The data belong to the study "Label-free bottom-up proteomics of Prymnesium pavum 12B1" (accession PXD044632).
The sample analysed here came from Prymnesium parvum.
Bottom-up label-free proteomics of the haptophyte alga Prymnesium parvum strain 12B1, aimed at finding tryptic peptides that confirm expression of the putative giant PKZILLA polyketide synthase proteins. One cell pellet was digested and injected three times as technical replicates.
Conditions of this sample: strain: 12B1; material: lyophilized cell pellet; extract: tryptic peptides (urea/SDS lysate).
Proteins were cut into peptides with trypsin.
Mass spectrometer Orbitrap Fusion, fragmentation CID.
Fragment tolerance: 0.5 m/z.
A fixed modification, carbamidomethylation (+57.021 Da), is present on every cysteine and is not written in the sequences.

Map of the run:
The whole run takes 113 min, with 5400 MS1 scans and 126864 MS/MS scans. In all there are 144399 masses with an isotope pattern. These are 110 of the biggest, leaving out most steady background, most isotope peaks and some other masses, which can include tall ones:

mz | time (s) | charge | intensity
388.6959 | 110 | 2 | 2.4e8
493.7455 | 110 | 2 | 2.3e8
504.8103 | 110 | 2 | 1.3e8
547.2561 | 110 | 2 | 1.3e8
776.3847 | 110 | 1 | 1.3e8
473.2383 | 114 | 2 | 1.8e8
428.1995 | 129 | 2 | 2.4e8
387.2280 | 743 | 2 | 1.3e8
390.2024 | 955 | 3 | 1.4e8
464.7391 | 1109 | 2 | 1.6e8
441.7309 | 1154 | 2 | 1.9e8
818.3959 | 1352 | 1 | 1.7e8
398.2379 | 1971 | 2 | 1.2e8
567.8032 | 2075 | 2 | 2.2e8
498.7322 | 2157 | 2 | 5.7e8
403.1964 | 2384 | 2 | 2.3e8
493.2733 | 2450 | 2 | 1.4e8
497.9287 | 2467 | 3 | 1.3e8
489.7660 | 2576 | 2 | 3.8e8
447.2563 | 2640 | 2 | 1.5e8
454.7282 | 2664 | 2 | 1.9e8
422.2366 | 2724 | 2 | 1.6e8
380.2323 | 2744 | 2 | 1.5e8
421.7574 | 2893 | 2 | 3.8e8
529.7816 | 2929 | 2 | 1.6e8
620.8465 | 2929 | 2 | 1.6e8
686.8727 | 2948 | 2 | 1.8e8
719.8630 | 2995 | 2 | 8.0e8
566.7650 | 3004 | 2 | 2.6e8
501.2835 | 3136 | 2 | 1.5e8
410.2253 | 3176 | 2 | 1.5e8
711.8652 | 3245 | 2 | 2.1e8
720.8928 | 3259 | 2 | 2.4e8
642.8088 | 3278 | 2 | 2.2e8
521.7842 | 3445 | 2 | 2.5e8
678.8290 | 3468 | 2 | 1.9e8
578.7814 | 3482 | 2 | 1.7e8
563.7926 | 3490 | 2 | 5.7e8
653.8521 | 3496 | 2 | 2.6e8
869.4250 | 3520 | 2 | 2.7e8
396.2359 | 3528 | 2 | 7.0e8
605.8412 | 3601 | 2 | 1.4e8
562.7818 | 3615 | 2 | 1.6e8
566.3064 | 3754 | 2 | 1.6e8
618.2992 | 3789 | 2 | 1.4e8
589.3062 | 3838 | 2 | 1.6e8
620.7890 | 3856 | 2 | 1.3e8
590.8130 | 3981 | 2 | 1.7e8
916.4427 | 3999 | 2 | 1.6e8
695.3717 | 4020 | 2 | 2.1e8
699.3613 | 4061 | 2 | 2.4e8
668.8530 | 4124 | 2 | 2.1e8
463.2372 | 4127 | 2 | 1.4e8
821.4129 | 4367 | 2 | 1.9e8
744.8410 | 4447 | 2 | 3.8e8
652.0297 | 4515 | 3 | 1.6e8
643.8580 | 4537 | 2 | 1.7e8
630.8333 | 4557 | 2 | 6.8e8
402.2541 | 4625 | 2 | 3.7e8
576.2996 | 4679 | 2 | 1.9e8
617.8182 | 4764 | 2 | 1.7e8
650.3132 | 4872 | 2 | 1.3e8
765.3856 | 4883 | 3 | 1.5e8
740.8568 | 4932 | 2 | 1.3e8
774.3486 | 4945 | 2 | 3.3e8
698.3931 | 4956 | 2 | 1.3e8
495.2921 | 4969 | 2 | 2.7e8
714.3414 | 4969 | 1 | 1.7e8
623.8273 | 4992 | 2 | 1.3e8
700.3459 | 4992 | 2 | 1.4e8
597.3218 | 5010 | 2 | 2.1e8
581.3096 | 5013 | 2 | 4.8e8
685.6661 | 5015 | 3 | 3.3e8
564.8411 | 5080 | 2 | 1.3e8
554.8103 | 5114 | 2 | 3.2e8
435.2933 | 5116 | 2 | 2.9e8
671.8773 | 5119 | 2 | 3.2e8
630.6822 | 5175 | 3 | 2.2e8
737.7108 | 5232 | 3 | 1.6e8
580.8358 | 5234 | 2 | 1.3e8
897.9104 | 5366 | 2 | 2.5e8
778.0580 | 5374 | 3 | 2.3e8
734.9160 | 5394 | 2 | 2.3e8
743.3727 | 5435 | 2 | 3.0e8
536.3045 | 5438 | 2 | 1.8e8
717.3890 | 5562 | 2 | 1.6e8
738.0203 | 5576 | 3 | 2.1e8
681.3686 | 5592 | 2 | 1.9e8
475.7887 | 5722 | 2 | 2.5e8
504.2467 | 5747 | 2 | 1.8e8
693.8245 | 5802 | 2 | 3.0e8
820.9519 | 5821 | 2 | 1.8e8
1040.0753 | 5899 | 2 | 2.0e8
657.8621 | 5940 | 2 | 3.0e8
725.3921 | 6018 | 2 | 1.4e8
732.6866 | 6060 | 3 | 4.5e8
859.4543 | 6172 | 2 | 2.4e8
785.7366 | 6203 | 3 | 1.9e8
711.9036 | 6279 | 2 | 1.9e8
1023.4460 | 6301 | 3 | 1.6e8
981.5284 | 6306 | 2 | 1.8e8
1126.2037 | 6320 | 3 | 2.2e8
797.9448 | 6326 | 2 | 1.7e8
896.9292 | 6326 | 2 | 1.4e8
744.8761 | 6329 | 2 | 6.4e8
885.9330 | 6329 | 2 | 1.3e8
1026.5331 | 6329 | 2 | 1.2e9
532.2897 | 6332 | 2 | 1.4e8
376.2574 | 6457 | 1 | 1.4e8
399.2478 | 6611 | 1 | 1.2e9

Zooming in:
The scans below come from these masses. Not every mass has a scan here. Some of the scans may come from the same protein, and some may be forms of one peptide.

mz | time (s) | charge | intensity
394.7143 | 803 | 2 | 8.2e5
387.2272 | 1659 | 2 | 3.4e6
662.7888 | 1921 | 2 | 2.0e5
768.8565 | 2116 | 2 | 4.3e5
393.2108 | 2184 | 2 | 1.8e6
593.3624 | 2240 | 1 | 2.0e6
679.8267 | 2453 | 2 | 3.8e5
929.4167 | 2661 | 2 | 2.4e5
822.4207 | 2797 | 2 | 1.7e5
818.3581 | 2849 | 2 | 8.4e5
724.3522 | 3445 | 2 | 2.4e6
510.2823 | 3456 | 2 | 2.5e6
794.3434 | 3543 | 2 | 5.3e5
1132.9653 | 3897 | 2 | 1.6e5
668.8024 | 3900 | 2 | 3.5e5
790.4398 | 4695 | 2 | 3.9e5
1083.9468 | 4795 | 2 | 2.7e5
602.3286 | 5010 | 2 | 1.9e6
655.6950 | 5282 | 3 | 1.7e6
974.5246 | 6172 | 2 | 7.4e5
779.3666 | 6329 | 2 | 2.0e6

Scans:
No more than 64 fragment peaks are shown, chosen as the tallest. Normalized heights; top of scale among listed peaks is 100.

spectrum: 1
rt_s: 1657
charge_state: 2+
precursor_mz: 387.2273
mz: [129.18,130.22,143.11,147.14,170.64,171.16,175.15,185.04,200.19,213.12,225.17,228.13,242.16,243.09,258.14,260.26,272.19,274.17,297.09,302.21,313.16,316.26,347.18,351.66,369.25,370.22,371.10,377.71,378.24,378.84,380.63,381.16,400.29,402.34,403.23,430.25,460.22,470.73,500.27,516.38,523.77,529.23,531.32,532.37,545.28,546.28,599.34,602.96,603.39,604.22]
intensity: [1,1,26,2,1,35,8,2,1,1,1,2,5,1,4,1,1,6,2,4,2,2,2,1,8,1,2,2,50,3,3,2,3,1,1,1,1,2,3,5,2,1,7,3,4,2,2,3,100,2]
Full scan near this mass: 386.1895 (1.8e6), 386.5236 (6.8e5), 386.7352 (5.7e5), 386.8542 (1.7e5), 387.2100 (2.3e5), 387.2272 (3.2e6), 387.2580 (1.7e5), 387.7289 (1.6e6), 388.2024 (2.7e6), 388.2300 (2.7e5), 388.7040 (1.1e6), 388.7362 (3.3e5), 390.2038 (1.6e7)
Possible peptides: {"AVSEIVR": 0.50, "GLSLEVR": 0.10}
The fragments do not clearly separate these candidates.
Fragment matches for the first candidate: 143.11 a2+, 171.16 b2+, 175.15 y1+, 258.14 b3+, 274.17 y2+, 302.21 y5++, 369.25 y3-H2O+ or b4-H2O+, 378.24 precursor-H2O++, 500.27 b5+, 516.38 y4+, 599.34 b6+, 603.39 y5+, 604.22 y5+ M+1

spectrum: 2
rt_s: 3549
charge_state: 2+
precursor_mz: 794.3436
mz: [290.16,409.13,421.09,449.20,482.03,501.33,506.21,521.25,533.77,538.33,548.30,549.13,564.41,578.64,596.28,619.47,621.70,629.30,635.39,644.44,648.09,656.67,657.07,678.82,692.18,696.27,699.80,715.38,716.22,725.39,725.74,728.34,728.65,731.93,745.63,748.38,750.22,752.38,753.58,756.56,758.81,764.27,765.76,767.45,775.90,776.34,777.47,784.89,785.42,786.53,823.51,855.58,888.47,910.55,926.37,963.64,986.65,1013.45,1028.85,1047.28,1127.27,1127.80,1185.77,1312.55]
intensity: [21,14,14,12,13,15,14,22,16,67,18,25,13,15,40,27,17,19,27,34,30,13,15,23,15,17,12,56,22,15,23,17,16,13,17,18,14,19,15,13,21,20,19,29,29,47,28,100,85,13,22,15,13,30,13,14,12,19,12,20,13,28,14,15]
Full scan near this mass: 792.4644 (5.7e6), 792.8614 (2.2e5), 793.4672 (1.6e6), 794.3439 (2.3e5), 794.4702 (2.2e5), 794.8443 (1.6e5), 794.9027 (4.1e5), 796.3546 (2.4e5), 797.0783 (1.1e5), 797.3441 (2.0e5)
Possible peptides: {"QFGQGCSSTEMSIR": 0.90}
Source protein: Glutamate--cysteine ligase (AB1Y20_020018, A0AB34JW61)
Fragment matches: 501.33 b5-NH3+, 506.21 y4+, 564.41 y10++, 635.39 y5+, 657.07 y12++, 748.38 b7-NH3+, 784.89 precursor-H2O++, 823.51 y7+, 910.55 y8+, 1312.55 y12+

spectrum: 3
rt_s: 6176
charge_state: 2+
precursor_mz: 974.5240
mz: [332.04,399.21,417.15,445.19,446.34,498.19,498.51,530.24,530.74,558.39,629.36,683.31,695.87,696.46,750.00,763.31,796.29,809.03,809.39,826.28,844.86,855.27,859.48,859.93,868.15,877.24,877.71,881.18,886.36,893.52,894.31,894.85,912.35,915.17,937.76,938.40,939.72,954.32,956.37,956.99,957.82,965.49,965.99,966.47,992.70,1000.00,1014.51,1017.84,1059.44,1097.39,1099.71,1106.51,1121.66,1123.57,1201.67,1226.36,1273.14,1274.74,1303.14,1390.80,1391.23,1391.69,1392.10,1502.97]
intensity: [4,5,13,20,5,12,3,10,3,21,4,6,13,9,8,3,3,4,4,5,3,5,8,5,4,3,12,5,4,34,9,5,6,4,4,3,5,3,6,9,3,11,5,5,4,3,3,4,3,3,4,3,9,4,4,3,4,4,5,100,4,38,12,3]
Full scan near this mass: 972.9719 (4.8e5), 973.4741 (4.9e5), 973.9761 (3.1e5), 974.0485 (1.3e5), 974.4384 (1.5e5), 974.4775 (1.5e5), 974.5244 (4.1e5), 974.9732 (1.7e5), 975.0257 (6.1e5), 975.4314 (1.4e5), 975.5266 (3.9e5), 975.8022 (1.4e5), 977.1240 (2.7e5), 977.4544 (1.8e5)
Possible peptides: {"(-17.03)-QGYLIPTAEVPITNLHAK": 0.90}
Source protein: Serine--tRNA ligase (AB1Y20_013213, A0AB34IL21)
Fragment matches: 332.04 b3+, 417.15 a4+, 445.19 b4+, 446.34 b4+ M+1, 530.24 a5+, 558.39 b5+, 683.31 y6+, 695.87 y13++, 809.03 y15++, 809.39 b8-H2O+, 893.52 y8+, 938.40 b9-H2O+, 956.37 b9+, 965.49 precursor-H2O++, 992.70 y9+, 1121.66 y10+, 1390.80 y13+

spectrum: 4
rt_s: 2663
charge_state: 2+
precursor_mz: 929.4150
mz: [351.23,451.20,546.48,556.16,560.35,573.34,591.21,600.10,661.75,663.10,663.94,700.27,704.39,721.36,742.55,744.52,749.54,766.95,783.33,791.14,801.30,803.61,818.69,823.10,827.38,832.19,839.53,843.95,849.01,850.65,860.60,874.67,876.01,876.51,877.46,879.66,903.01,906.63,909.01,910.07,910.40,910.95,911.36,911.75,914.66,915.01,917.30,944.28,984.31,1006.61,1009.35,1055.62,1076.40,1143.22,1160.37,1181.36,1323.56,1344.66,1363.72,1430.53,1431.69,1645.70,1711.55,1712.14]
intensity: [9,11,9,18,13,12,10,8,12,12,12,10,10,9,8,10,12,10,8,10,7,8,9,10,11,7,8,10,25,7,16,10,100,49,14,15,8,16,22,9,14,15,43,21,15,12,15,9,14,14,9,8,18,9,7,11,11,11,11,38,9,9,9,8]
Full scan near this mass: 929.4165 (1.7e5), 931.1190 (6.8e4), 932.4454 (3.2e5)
Possible peptides: not identified

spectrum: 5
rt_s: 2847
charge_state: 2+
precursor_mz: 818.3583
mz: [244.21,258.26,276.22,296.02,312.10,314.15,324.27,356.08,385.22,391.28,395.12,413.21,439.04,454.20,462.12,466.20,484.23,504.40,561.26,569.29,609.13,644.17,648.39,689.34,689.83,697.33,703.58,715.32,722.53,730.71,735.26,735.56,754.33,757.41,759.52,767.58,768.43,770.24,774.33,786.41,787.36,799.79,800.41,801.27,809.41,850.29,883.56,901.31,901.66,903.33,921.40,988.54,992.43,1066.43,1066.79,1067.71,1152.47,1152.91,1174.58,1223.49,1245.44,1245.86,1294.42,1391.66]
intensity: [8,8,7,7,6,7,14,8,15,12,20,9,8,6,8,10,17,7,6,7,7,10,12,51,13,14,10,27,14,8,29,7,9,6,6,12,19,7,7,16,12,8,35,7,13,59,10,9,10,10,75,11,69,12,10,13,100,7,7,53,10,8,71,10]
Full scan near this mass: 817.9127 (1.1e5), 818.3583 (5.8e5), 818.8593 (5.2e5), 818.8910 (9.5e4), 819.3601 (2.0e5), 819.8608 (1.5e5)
Possible peptides: {"ELVAACAADSDAADEK": 0.99}
Source protein: Serine--tRNA ligase (AB1Y20_013213, A0AB34IL21)
Fragment matches: 258.26 y2-H2O+, 276.22 y2+, 314.15 a3+, 324.27 b3-H2O+, 385.22 a4+, 391.28 y3+, 395.12 b4-H2O+, 413.21 b4+, 462.12 y4+, 466.20 b5-H2O+, 484.23 b5+, 648.39 y6+, 697.33 b7-H2O+, 715.32 b7+, 735.26 y7+, 754.33 y15++, 768.43 b8-H2O+, 786.41 b8+, 809.41 precursor-H2O++, 850.29 y8+, 901.31 b9+, 903.33 y9-H2O+, 921.40 y9+, 988.54 b10+, 992.43 y10+, 1152.47 y11+, 1174.58 b12+, 1223.49 y12+, 1245.44 b13+, 1294.42 y13+

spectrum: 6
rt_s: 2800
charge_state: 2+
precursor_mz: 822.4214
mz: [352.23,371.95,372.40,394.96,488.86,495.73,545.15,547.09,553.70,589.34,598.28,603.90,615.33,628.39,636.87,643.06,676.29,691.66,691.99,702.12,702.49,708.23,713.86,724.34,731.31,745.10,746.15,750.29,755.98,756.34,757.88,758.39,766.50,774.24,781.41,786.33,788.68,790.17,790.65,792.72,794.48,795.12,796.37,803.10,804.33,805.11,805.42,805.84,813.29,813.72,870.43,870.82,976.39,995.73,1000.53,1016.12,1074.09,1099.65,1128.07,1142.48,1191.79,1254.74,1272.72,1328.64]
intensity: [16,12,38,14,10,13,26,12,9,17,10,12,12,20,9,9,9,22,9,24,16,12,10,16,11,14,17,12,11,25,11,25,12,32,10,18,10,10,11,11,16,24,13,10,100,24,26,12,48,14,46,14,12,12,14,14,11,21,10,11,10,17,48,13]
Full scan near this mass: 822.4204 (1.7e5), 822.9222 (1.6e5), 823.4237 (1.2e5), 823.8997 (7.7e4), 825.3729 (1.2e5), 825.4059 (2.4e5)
Possible peptides: {"MAITQTQPASGSVPQK": 0.90}
Source protein: Non-specific serine/threonine protein kinase (AB1Y20_022186, A0AB34JIL3)
Fragment matches: 372.40 y3+, 545.15 b5+, 598.28 y6-NH3+, 615.33 y6+, 628.39 b6-H2O+, 702.49 y7+, 756.34 b7-H2O+ or y8-NH3+, 774.24 b7+, 813.29 precursor-H2O++, 870.43 y9+, 1099.65 y11+, 1272.72 b13+, 1328.64 y13+

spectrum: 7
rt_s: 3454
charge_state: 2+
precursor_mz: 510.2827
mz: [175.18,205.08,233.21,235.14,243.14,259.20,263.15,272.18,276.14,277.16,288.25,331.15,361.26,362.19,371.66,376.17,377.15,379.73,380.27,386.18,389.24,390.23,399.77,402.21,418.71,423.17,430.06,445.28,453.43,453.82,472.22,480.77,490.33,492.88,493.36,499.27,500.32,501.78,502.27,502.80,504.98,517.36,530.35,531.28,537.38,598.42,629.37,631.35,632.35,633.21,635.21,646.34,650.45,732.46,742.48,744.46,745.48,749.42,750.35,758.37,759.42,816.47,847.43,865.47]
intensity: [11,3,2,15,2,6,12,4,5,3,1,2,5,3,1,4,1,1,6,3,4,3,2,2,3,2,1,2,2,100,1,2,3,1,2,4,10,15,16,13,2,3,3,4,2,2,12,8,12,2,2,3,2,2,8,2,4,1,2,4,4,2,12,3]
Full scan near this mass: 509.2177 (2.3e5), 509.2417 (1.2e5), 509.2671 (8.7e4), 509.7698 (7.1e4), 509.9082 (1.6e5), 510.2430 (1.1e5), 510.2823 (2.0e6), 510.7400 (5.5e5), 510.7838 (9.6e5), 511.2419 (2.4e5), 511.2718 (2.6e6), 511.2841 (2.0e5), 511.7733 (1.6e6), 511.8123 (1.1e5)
Possible peptides: {"FGALTQNIR": 0.90}
Source protein: Glutamate--cysteine ligase (AB1Y20_020018, A0AB34JW61)
Fragment matches: 175.18 y1+, 205.08 b2+, 276.14 b3+, 361.26 a4+, 389.24 b4+, 490.33 b5+, 530.35 y4+, 631.35 y5+, 732.46 b7+, 744.46 y6+

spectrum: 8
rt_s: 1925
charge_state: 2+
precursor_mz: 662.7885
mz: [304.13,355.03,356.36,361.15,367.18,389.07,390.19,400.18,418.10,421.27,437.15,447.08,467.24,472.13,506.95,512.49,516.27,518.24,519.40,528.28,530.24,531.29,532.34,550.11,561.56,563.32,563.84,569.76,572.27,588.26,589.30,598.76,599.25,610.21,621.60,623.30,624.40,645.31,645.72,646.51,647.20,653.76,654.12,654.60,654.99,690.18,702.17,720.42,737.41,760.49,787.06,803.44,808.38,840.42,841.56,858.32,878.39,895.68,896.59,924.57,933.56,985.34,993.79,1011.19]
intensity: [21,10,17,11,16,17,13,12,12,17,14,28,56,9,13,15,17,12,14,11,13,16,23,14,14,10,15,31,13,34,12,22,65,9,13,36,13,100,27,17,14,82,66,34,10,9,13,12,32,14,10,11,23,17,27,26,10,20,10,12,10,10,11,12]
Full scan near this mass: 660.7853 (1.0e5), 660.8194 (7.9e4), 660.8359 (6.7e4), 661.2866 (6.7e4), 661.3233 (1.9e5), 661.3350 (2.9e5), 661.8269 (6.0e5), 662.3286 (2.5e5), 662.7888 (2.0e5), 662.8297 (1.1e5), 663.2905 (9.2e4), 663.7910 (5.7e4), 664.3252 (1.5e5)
Possible peptides: {"GAADDSANGVYER": 0.99}
Source protein: Uncharacterized protein (AB1Y20_013791, A0AB34IGJ3)
Fragment matches: 304.13 y2+, 467.24 y3+, 563.32 y10++, 588.26 b7+, 589.30 b7+ M+1, 599.25 y11++, 623.30 y5+, 624.40 y5+ M+1, 653.76 precursor-H2O++, 737.41 y6+, 808.38 y7+, 840.42 b10-H2O+, 858.32 b10+, 878.39 y8-NH3+

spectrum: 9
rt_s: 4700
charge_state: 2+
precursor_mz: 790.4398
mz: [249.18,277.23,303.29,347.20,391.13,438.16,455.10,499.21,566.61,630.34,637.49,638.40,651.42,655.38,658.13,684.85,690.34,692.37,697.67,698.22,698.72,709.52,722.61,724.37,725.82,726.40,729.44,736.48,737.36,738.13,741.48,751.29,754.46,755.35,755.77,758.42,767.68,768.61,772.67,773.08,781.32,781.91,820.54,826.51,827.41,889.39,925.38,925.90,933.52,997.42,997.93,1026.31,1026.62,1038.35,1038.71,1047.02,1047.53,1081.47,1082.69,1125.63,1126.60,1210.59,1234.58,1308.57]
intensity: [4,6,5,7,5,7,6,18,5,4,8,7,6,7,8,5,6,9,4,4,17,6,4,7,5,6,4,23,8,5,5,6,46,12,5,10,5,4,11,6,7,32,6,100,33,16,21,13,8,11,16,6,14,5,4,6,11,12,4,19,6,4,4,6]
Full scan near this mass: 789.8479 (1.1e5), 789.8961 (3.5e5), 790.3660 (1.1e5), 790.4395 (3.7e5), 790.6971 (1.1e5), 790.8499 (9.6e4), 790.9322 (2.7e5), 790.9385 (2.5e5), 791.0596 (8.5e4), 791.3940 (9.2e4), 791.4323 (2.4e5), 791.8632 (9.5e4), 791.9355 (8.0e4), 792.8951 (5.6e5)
Possible peptides: {"LGQGVSLVPTEPGAVR": 0.90}
Source protein: Non-specific serine/threonine protein kinase (AB1Y20_022186, A0AB34JIL3)
Fragment matches: 438.16 b5-NH3+, 499.21 y5+, 637.49 b7-H2O+, 655.38 b7+, 729.44 y7+, 736.48 b8-H2O+, 754.46 b8+, 755.35 b8+ M+1, 781.91 precursor-H2O++, 826.51 y8+, 827.41 y8+ M+1, 925.38 y9+, 1038.71 y10+, 1081.47 b11+, 1125.63 y11+, 1126.60 y11+ M+1

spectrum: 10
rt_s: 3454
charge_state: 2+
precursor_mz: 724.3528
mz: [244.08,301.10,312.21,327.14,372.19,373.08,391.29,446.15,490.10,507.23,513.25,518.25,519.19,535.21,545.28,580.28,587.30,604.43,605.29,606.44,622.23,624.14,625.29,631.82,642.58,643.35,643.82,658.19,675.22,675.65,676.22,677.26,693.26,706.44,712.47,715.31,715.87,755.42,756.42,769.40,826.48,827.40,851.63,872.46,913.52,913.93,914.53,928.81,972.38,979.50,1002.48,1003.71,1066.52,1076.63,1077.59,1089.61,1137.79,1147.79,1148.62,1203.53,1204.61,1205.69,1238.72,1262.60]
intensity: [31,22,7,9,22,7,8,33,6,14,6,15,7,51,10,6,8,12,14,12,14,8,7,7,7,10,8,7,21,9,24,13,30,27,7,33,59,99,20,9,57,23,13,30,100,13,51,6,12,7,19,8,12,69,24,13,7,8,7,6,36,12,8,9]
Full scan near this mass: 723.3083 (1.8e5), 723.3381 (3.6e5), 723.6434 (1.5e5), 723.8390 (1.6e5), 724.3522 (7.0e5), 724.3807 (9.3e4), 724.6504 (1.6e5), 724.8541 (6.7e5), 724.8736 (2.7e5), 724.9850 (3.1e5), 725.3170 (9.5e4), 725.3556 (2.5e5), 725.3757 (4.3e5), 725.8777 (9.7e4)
Possible peptides: {"ANDAYSAPLVSDPK": 0.99}
Source protein: Glutamate--cysteine ligase (AB1Y20_020018, A0AB34JW61)
Fragment matches: 244.08 y2+, 301.10 b3+, 372.19 b4+, 373.08 b4+ M+1, 446.15 y4+, 507.23 a5+, 518.25 b5-NH3+, 535.21 b5+, 545.28 y5+, 605.29 b6-NH3+, 622.23 b6+, 631.82 y12++, 675.22 b7-H2O+, 676.22 b7-NH3+, 677.26 b7-NH3+ M+1, 693.26 b7+, 715.31 precursor-H2O++, 755.42 y7+, 756.42 y7+ M+1, 826.48 y8+, 827.40 y8+ M+1, 913.52 y9+, 1002.48 b10+, 1076.63 y10+, 1077.59 y10+ M+1, 1089.61 b11+, 1204.61 b12+, 1205.69 b12+ M+1, 1262.60 y12+

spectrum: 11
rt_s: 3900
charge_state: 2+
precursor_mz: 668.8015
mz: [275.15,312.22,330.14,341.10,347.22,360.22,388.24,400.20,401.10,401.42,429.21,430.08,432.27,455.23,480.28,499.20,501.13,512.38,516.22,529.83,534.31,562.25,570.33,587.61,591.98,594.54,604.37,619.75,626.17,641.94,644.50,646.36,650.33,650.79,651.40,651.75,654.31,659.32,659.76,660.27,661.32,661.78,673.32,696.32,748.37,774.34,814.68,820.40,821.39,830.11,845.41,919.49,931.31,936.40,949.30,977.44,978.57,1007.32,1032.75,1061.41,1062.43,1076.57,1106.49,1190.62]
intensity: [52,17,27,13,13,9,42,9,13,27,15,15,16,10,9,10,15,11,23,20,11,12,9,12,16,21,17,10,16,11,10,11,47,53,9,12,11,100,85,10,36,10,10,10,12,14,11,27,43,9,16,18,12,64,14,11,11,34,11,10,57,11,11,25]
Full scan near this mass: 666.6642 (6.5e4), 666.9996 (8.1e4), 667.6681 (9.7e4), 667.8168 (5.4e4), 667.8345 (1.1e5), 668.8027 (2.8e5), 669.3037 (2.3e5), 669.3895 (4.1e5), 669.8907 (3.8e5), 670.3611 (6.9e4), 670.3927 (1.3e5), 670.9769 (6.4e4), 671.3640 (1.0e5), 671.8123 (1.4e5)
Possible peptides: {"(+42.01)-SSIADCGSEIGAK": 0.99}
Source protein: RING-type domain-containing protein (AB1Y20_005788, A0AB34J0L1)
Fragment matches: 275.15 y3+, 312.22 b3-H2O+, 330.14 b3+, 388.24 y4+, 401.10 b4+, 516.22 b5+, 604.37 y6+, 659.32 precursor-H2O++, 661.32 y7+, 820.40 b8+, 821.39 y8+, 931.31 b9-H2O+, 936.40 y9+, 949.30 b9+, 1007.32 y10+, 1062.43 b10+, 1190.62 b12+ or y12-NH3+

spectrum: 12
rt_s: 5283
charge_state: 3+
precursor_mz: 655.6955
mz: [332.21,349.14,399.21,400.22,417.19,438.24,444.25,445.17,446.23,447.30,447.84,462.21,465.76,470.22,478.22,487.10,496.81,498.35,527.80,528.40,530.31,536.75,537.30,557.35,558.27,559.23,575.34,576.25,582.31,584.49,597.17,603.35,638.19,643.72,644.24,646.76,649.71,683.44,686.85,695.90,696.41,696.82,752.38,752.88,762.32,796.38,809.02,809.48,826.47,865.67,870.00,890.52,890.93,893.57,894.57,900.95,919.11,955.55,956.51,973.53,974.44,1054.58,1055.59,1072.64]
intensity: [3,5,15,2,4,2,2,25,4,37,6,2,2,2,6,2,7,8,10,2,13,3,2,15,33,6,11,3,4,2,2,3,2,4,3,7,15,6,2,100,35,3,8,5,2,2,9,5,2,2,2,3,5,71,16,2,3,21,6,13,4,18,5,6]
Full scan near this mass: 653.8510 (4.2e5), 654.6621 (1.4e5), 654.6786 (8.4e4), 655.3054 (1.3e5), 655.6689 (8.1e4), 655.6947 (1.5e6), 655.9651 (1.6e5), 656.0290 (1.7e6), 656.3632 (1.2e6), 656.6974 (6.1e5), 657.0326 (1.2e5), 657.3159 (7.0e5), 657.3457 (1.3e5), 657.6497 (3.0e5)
Compared with scan 3, this peptide measures about 17.03 Da heavier. Shared peaks include scan 3's y6+, y8+, y13++ and y15++. Moved by the same mass: that scan's b3+ to 349.14, b4+ to 462.21, b5+ to 575.34, b9+ to 973.53.
Possible peptides: {"QGYLIPTAEVPITNLHAK": 0.99}
Source protein: Serine--tRNA ligase (AB1Y20_013213, A0AB34IL21)
Fragment matches: 332.21 b3-NH3+, 349.14 b3+, 445.17 b4-NH3+, 446.23 b4-NH3+ M+1, 447.30 y8++, 462.21 b4+, 496.81 y9++, 527.80 b10-H2O++, 557.35 b5-H2O+, 558.27 b5-NH3+, 559.23 b5-NH3+ M+1, 575.34 b5+, 576.25 b5+ M+1, 582.31 y5+, 649.71 precursor-H2O+++, 683.44 y6+, 695.90 y13++, 752.38 y14++, 809.02 y15++, 826.47 b8-H2O+, 890.52 y16++, 893.57 y8+, 894.57 y8+ M+1, 919.11 y17++, 955.55 b9-H2O+, 973.53 b9+, 974.44 b9+ M+1, 1054.58 b10-H2O+, 1072.64 b10+

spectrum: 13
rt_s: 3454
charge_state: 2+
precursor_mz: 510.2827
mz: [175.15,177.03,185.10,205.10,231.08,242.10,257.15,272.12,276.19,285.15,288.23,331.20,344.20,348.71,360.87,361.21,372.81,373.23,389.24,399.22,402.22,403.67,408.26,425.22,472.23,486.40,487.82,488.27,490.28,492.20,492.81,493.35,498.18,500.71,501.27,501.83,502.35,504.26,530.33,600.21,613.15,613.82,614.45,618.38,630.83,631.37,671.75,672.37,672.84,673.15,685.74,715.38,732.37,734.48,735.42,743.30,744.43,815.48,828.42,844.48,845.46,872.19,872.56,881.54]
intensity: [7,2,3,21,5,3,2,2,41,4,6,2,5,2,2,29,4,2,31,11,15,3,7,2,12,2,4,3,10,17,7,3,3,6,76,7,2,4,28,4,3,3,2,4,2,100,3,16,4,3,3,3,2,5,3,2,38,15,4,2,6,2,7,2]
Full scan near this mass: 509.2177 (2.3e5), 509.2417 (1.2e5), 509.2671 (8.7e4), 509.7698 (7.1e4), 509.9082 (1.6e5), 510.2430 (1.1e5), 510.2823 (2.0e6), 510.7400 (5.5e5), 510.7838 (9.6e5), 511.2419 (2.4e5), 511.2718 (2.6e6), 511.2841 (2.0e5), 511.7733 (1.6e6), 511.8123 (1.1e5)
The same precursor as scan 7 and at about the same time. The peaks in common include scan 7's b3+, b4+, b5+, b7+, y1+, y4+, y5+ and y6+.
Possible peptides: {"FGALTQNIR": 0.99}
Source protein: Glutamate--cysteine ligase (AB1Y20_020018, A0AB34JW61)
Fragment matches: 175.15 y1+, 177.03 a2+, 205.10 b2+, 276.19 b3+, 288.23 y2+, 361.21 a4+, 389.24 b4+, 399.22 y7-H2O++, 402.22 y3+, 472.23 b5-H2O+, 490.28 b5+, 501.27 precursor-H2O++, 530.33 y4+, 618.38 b6+, 631.37 y5+, 715.38 b7-NH3+, 732.37 b7+, 744.43 y6+, 815.48 y7+, 828.42 b8-NH3+, 845.46 b8+, 872.56 y8+

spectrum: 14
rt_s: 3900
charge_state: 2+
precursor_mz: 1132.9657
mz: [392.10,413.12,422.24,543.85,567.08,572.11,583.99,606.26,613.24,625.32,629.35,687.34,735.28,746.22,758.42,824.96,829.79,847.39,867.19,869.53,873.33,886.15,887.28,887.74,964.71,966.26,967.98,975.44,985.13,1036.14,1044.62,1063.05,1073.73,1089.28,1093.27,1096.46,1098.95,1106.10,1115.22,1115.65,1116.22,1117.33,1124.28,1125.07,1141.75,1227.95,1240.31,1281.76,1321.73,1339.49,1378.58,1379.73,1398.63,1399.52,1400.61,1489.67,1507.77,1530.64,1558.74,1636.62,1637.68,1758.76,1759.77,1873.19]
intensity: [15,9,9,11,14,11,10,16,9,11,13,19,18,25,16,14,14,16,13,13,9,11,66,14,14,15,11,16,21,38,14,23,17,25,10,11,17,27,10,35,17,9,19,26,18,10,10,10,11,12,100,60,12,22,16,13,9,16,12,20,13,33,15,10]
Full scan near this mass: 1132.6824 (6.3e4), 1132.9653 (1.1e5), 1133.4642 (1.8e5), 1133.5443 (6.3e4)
Possible peptides: {"AEDPTDEEPSGGDVMEVDGTSK": 0.99}
Source protein: Non-specific serine/threonine protein kinase (AB1Y20_022186, A0AB34JIL3)
Fragment matches: 392.10 y4+, 413.12 b4+, 606.26 y6+, 629.35 b6+, 735.28 y7+, 887.28 b8+, 966.26 b9-H2O+, 975.44 y19++, 1378.58 y14+, 1379.73 y14+ M+1, 1399.52 b14+, 1400.61 b14+ M+1, 1489.67 y15-H2O+, 1507.77 y15+, 1530.64 b15+, 1636.62 y16+, 1637.68 y16+ M+1, 1758.76 b17+, 1759.77 b17+ M+1

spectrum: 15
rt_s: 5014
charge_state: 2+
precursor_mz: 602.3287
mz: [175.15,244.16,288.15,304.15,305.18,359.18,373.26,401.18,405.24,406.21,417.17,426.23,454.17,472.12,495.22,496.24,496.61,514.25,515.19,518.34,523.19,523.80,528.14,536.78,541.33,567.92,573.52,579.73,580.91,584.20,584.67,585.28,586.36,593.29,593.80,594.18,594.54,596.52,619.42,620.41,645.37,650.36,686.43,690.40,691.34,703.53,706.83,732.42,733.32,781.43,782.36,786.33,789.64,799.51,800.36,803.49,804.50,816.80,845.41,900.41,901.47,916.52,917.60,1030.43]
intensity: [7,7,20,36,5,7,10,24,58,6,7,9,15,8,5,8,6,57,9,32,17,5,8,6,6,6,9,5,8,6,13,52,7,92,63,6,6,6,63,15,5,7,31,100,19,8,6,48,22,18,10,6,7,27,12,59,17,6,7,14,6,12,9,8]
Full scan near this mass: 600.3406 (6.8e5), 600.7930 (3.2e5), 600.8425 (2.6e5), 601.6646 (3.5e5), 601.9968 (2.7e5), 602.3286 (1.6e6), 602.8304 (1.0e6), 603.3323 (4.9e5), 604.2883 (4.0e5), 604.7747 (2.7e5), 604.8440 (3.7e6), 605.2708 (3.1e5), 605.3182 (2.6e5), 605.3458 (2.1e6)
Possible peptides: {"SAEILATLTER": 0.99}
Source protein: Glutamate--cysteine ligase (AB1Y20_020018, A0AB34JW61)
Fragment matches: 175.15 y1+, 288.15 b3+, 304.15 y2+, 373.26 a4+, 401.18 b4+, 405.24 y3+, 406.21 y3+ M+1, 496.24 b5-H2O+, 514.25 b5+, 515.19 b5+ M+1, 518.34 y4+, 585.28 b6+, 586.36 b6+ M+1, 593.29 precursor-H2O++, 619.42 y5+, 620.41 y5+ M+1, 686.43 b7+, 690.40 y6+, 691.34 y6+ M+1, 781.43 b8-H2O+, 782.36 b8-H2O+ M+1, 799.51 b8+, 800.36 b8+ M+1, 803.49 y7+, 804.50 y7+ M+1, 900.41 b9+, 901.47 b9+ M+1, 916.52 y8+

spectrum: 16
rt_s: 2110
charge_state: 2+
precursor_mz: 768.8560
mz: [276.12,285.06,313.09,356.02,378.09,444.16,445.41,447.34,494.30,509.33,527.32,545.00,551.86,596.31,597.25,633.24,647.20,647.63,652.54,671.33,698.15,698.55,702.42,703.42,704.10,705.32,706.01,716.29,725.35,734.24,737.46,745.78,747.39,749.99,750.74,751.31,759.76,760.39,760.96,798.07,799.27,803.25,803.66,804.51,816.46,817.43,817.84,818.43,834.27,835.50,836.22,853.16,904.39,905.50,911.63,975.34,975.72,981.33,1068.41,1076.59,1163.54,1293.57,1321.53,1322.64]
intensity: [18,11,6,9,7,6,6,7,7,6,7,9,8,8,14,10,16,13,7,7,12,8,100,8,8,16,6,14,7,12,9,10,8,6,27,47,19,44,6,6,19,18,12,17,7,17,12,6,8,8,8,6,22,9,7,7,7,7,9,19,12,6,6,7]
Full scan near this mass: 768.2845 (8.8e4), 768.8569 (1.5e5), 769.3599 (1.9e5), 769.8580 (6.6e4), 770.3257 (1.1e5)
Possible peptides: {"SQSASTATTPDDSLR": 0.99}
Source protein: Non-specific serine/threonine protein kinase (AB1Y20_022186, A0AB34JIL3)
Fragment matches: 285.06 b3-H2O+, 356.02 b4-H2O+, 444.16 b5-NH3+, 545.00 b6-NH3+, 633.24 b7+, 702.42 y6+, 703.42 y6+ M+1, 716.29 b8-H2O+, 725.35 y14++, 734.24 b8+, 759.76 precursor-H2O++, 803.25 y7+, 817.43 b9-H2O+, 835.50 b9+, 904.39 y8+, 905.50 y8+ M+1, 975.34 y9+, 1076.59 y10+, 1163.54 y11+, 1321.53 y13+

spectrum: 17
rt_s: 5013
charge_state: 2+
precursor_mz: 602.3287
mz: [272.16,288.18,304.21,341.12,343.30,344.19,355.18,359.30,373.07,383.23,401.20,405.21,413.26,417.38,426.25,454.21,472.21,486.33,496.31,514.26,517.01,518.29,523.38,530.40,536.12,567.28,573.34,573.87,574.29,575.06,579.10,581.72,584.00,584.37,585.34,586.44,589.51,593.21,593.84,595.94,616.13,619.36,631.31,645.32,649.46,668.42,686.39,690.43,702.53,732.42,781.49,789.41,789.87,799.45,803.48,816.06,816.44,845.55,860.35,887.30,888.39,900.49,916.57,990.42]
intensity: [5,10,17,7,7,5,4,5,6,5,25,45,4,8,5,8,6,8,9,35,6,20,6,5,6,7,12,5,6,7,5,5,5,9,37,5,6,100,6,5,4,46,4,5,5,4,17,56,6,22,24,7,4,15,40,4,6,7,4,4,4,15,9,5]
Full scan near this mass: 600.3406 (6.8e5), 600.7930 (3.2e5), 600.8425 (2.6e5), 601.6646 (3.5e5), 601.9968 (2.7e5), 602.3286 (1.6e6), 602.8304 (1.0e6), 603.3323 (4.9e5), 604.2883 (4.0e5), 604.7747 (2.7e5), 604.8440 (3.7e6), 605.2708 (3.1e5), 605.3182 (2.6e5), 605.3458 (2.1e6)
The same precursor as scan 15 and at about the same time. The peaks in common include scan 15's b9+, y2+, y3+, y4+, y5+, y6+, y7+ and y8+.
Possible peptides: {"SAEILATLTER": 0.99}
Source protein: Glutamate--cysteine ligase (AB1Y20_020018, A0AB34JW61)
Fragment matches: 288.18 b3+, 304.21 y2+, 383.23 b4-H2O+, 401.20 b4+, 405.21 y3+, 486.33 a5+, 496.31 b5-H2O+, 514.26 b5+, 518.29 y4+, 567.28 b6-H2O+, 585.34 b6+, 586.44 b6+ M+1, 593.21 precursor-H2O++, 619.36 y5+, 668.42 b7-H2O+, 686.39 b7+, 690.43 y6+, 781.49 b8-H2O+, 799.45 b8+, 803.48 y7+, 900.49 b9+, 916.57 y8+

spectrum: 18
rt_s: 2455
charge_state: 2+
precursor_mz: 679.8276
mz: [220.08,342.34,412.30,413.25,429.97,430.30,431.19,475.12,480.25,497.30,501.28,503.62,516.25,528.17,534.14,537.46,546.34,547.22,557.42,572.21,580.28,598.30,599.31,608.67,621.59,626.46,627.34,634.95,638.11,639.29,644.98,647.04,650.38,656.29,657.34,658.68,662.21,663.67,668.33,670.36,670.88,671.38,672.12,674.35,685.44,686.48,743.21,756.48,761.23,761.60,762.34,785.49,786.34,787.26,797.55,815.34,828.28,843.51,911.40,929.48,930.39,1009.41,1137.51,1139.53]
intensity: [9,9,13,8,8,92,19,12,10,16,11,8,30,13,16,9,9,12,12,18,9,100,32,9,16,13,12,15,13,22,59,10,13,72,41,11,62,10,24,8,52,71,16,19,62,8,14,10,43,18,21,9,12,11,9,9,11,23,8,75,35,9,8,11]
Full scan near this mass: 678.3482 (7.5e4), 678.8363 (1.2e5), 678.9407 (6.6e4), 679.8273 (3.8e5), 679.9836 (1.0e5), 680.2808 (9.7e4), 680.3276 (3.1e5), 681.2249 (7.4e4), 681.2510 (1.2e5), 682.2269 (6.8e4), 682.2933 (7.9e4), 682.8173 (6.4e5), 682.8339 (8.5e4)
Possible peptides: {"QTSAQSASPAPLNS": 0.99}
Source protein: Glutamate--cysteine ligase (AB1Y20_020018, A0AB34JW61)
Fragment matches: 220.08 y2+, 412.30 y4-H2O+, 430.30 y4+, 431.19 y4+ M+1, 501.28 y5+, 516.25 b5+, 598.30 y6+, 599.31 y6+ M+1, 656.29 b7-H2O+, 657.34 b7-H2O+ M+1, 668.33 y7-NH3+, 670.88 precursor-H2O++, 674.35 b7+, 685.44 y7+, 686.48 y7+ M+1, 756.48 y8+, 843.51 y9+, 911.40 b10-H2O+, 929.48 b10+, 930.39 b10+ M+1, 1009.41 b11-NH3+, 1139.53 b12+

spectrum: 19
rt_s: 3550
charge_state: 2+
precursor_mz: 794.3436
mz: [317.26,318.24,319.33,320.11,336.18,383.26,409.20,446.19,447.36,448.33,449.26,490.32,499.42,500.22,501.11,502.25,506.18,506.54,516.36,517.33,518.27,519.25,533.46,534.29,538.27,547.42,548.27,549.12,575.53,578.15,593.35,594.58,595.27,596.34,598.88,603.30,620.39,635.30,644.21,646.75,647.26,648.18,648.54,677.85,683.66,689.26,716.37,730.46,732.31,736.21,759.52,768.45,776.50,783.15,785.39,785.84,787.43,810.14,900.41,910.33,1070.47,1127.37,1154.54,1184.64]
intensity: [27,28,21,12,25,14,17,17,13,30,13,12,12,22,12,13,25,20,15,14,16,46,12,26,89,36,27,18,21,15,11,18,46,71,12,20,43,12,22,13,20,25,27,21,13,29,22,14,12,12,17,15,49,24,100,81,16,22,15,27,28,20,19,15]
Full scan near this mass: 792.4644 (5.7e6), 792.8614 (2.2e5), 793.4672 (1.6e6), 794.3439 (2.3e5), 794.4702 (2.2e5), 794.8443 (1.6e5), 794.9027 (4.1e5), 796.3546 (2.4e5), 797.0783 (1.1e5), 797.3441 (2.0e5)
The same precursor as scan 2 and at about the same time. Recurring here: scan 2's y4+, y5+ and y8+.
Possible peptides: {"QFGQGCSSTEMSIR": 0.99}
Source protein: Glutamate--cysteine ligase (AB1Y20_020018, A0AB34JW61)
Fragment matches: 500.22 b5-H2O+, 506.18 y4+, 518.27 b5+, 635.30 y5+, 730.46 y13++, 736.21 y6+, 785.39 precursor-H2O++, 910.33 y8+, 1070.47 y9+, 1127.37 y10+

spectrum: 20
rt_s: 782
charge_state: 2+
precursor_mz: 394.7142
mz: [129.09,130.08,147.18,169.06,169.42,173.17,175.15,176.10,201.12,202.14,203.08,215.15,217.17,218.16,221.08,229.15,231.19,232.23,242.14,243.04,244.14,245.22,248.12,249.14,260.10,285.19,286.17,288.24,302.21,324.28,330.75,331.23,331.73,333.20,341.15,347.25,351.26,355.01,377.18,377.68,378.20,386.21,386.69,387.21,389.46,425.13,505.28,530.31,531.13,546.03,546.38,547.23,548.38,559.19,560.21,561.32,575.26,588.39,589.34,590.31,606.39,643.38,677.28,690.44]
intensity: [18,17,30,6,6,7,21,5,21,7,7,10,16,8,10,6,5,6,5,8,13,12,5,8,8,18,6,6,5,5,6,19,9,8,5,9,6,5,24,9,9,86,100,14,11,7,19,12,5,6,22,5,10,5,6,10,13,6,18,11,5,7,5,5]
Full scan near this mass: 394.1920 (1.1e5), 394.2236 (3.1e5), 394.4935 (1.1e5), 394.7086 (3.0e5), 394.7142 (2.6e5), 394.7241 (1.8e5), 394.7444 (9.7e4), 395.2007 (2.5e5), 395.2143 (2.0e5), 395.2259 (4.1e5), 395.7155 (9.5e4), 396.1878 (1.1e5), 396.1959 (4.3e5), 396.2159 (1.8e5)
Possible peptides: not identified

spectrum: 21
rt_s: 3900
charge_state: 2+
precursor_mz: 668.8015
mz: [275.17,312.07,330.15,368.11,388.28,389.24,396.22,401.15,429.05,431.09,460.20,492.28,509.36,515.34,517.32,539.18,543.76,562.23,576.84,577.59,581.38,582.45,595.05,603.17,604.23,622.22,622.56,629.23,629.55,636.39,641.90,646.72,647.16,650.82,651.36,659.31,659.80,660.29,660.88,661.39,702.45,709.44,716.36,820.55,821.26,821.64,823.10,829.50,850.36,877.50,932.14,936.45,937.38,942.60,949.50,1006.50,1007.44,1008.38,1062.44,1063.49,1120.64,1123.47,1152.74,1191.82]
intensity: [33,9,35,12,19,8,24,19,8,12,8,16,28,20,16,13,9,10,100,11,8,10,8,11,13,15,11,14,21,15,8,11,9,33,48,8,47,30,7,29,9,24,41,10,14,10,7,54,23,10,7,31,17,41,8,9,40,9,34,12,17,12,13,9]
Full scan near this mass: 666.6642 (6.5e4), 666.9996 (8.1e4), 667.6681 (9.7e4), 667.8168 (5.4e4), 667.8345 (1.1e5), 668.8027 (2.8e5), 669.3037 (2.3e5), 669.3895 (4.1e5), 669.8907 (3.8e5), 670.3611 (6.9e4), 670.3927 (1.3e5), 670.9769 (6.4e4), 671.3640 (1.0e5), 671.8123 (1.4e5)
The same precursor as scan 11 and at about the same time. The peaks in common include scan 11's b9+, b10+, y3+, y4+, y7+, y8+, y9+ and y10+.
Possible peptides: {"(+42.01)-SSIADCGSEIGAK": 0.99}
Source protein: RING-type domain-containing protein (AB1Y20_005788, A0AB34J0L1)
Fragment matches: 275.17 y3+, 312.07 b3-H2O+, 330.15 b3+, 388.28 y4+, 401.15 b4+, 517.32 y5+, 604.23 y6+ or y12++, 659.80 precursor-H2O++, 661.39 y7+, 821.26 y8+, 936.45 y9+, 937.38 y9+ M+1, 949.50 b9+, 1007.44 y10+, 1008.38 y10+ M+1, 1062.44 b10+, 1063.49 b10+ M+1, 1120.64 y11+

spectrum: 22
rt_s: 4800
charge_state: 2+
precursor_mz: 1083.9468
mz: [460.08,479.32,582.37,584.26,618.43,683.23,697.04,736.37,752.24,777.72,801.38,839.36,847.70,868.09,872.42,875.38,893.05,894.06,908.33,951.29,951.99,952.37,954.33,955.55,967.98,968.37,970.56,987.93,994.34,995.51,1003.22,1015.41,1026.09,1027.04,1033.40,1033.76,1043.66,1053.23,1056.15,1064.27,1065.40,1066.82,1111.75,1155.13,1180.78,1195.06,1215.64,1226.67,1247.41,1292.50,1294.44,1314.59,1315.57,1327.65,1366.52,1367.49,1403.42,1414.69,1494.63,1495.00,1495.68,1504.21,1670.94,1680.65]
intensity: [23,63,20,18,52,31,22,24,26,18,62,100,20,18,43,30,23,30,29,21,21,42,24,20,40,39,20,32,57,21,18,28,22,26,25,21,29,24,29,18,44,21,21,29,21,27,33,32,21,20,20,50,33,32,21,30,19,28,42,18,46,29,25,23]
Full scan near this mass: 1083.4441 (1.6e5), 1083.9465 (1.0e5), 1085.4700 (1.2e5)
Possible peptides: {"TPDGDGEEANVEISSWGCDK isolated at M+1": 0.99}
Source protein: Serine--tRNA ligase (AB1Y20_013213, A0AB34IL21)
Fragment matches: 479.32 y4+, 683.23 y12++, 752.24 y6+, 801.38 b8+, 839.36 y7+, 872.42 b9+, 952.37 y8+, 1327.65 b13+, 1414.69 b14+, 1494.63 y13+, 1680.65 y15+

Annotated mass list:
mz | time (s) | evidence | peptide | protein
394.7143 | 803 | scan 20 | not assigned | -
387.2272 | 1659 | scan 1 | AVSEIVR (uncertain) | -
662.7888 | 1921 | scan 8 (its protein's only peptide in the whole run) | GAADDSANGVYER | Uncharacterized protein (A0AB34IGJ3) (rests on one peptide)
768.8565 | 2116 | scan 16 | SQSASTATTPDDSLR | Non-specific serine/threonine protein kinase (A0AB34JIL3)
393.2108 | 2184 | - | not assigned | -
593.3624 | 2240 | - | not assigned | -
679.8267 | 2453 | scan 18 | QTSAQSASPAPLNS | Glutamate--cysteine ligase (A0AB34JW61)
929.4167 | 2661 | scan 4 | not assigned | -
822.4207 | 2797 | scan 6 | MAITQTQPASGSVPQK | Non-specific serine/threonine protein kinase (A0AB34JIL3)
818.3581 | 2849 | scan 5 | ELVAACAADSDAADEK | Serine--tRNA ligase (A0AB34IL21)
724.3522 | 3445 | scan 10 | ANDAYSAPLVSDPK | Glutamate--cysteine ligase (A0AB34JW61)
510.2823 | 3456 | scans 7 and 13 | FGALTQNIR | Glutamate--cysteine ligase (A0AB34JW61)
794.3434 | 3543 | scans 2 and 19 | QFGQGCSSTEMSIR | Glutamate--cysteine ligase (A0AB34JW61)
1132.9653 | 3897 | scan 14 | AEDPTDEEPSGGDVMEVDGTSK | Non-specific serine/threonine protein kinase (A0AB34JIL3)
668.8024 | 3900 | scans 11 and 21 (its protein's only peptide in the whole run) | (+42.01)-SSIADCGSEIGAK | RING-type domain-containing protein (A0AB34J0L1) (rests on one peptide)
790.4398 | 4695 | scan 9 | LGQGVSLVPTEPGAVR | Non-specific serine/threonine protein kinase (A0AB34JIL3)
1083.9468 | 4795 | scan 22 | TPDGDGEEANVEISSWGCDK isolated at M+1 | Serine--tRNA ligase (A0AB34IL21)
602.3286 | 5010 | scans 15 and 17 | SAEILATLTER | Glutamate--cysteine ligase (A0AB34JW61)
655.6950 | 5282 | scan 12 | QGYLIPTAEVPITNLHAK | Serine--tRNA ligase (A0AB34IL21)
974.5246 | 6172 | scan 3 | (-17.03)-QGYLIPTAEVPITNLHAK | Serine--tRNA ligase (A0AB34IL21)
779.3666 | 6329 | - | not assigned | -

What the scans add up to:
- Scans 2, 7, 10, 13, 15, 17, 18 and 19: 5 peptides of Glutamate--cysteine ligase (AB1Y20_020018, A0AB34JW61). These scans cover residues 92-102, 204-212, 567-580, 688-701 and 761-774 of its 774 residues.
- Scans 3, 5, 12 and 22: 3 peptides of Serine--tRNA ligase (AB1Y20_013213, A0AB34IL21). These scans cover residues 129-144, 167-186 and 284-301 of its 491 residues.
- Scans 6, 9, 14 and 16: 4 peptides of Non-specific serine/threonine protein kinase (AB1Y20_022186, A0AB34JIL3). These scans cover residues 666-681, 2048-2062, 3317-3332 and 3517-3538 of its 3615 residues.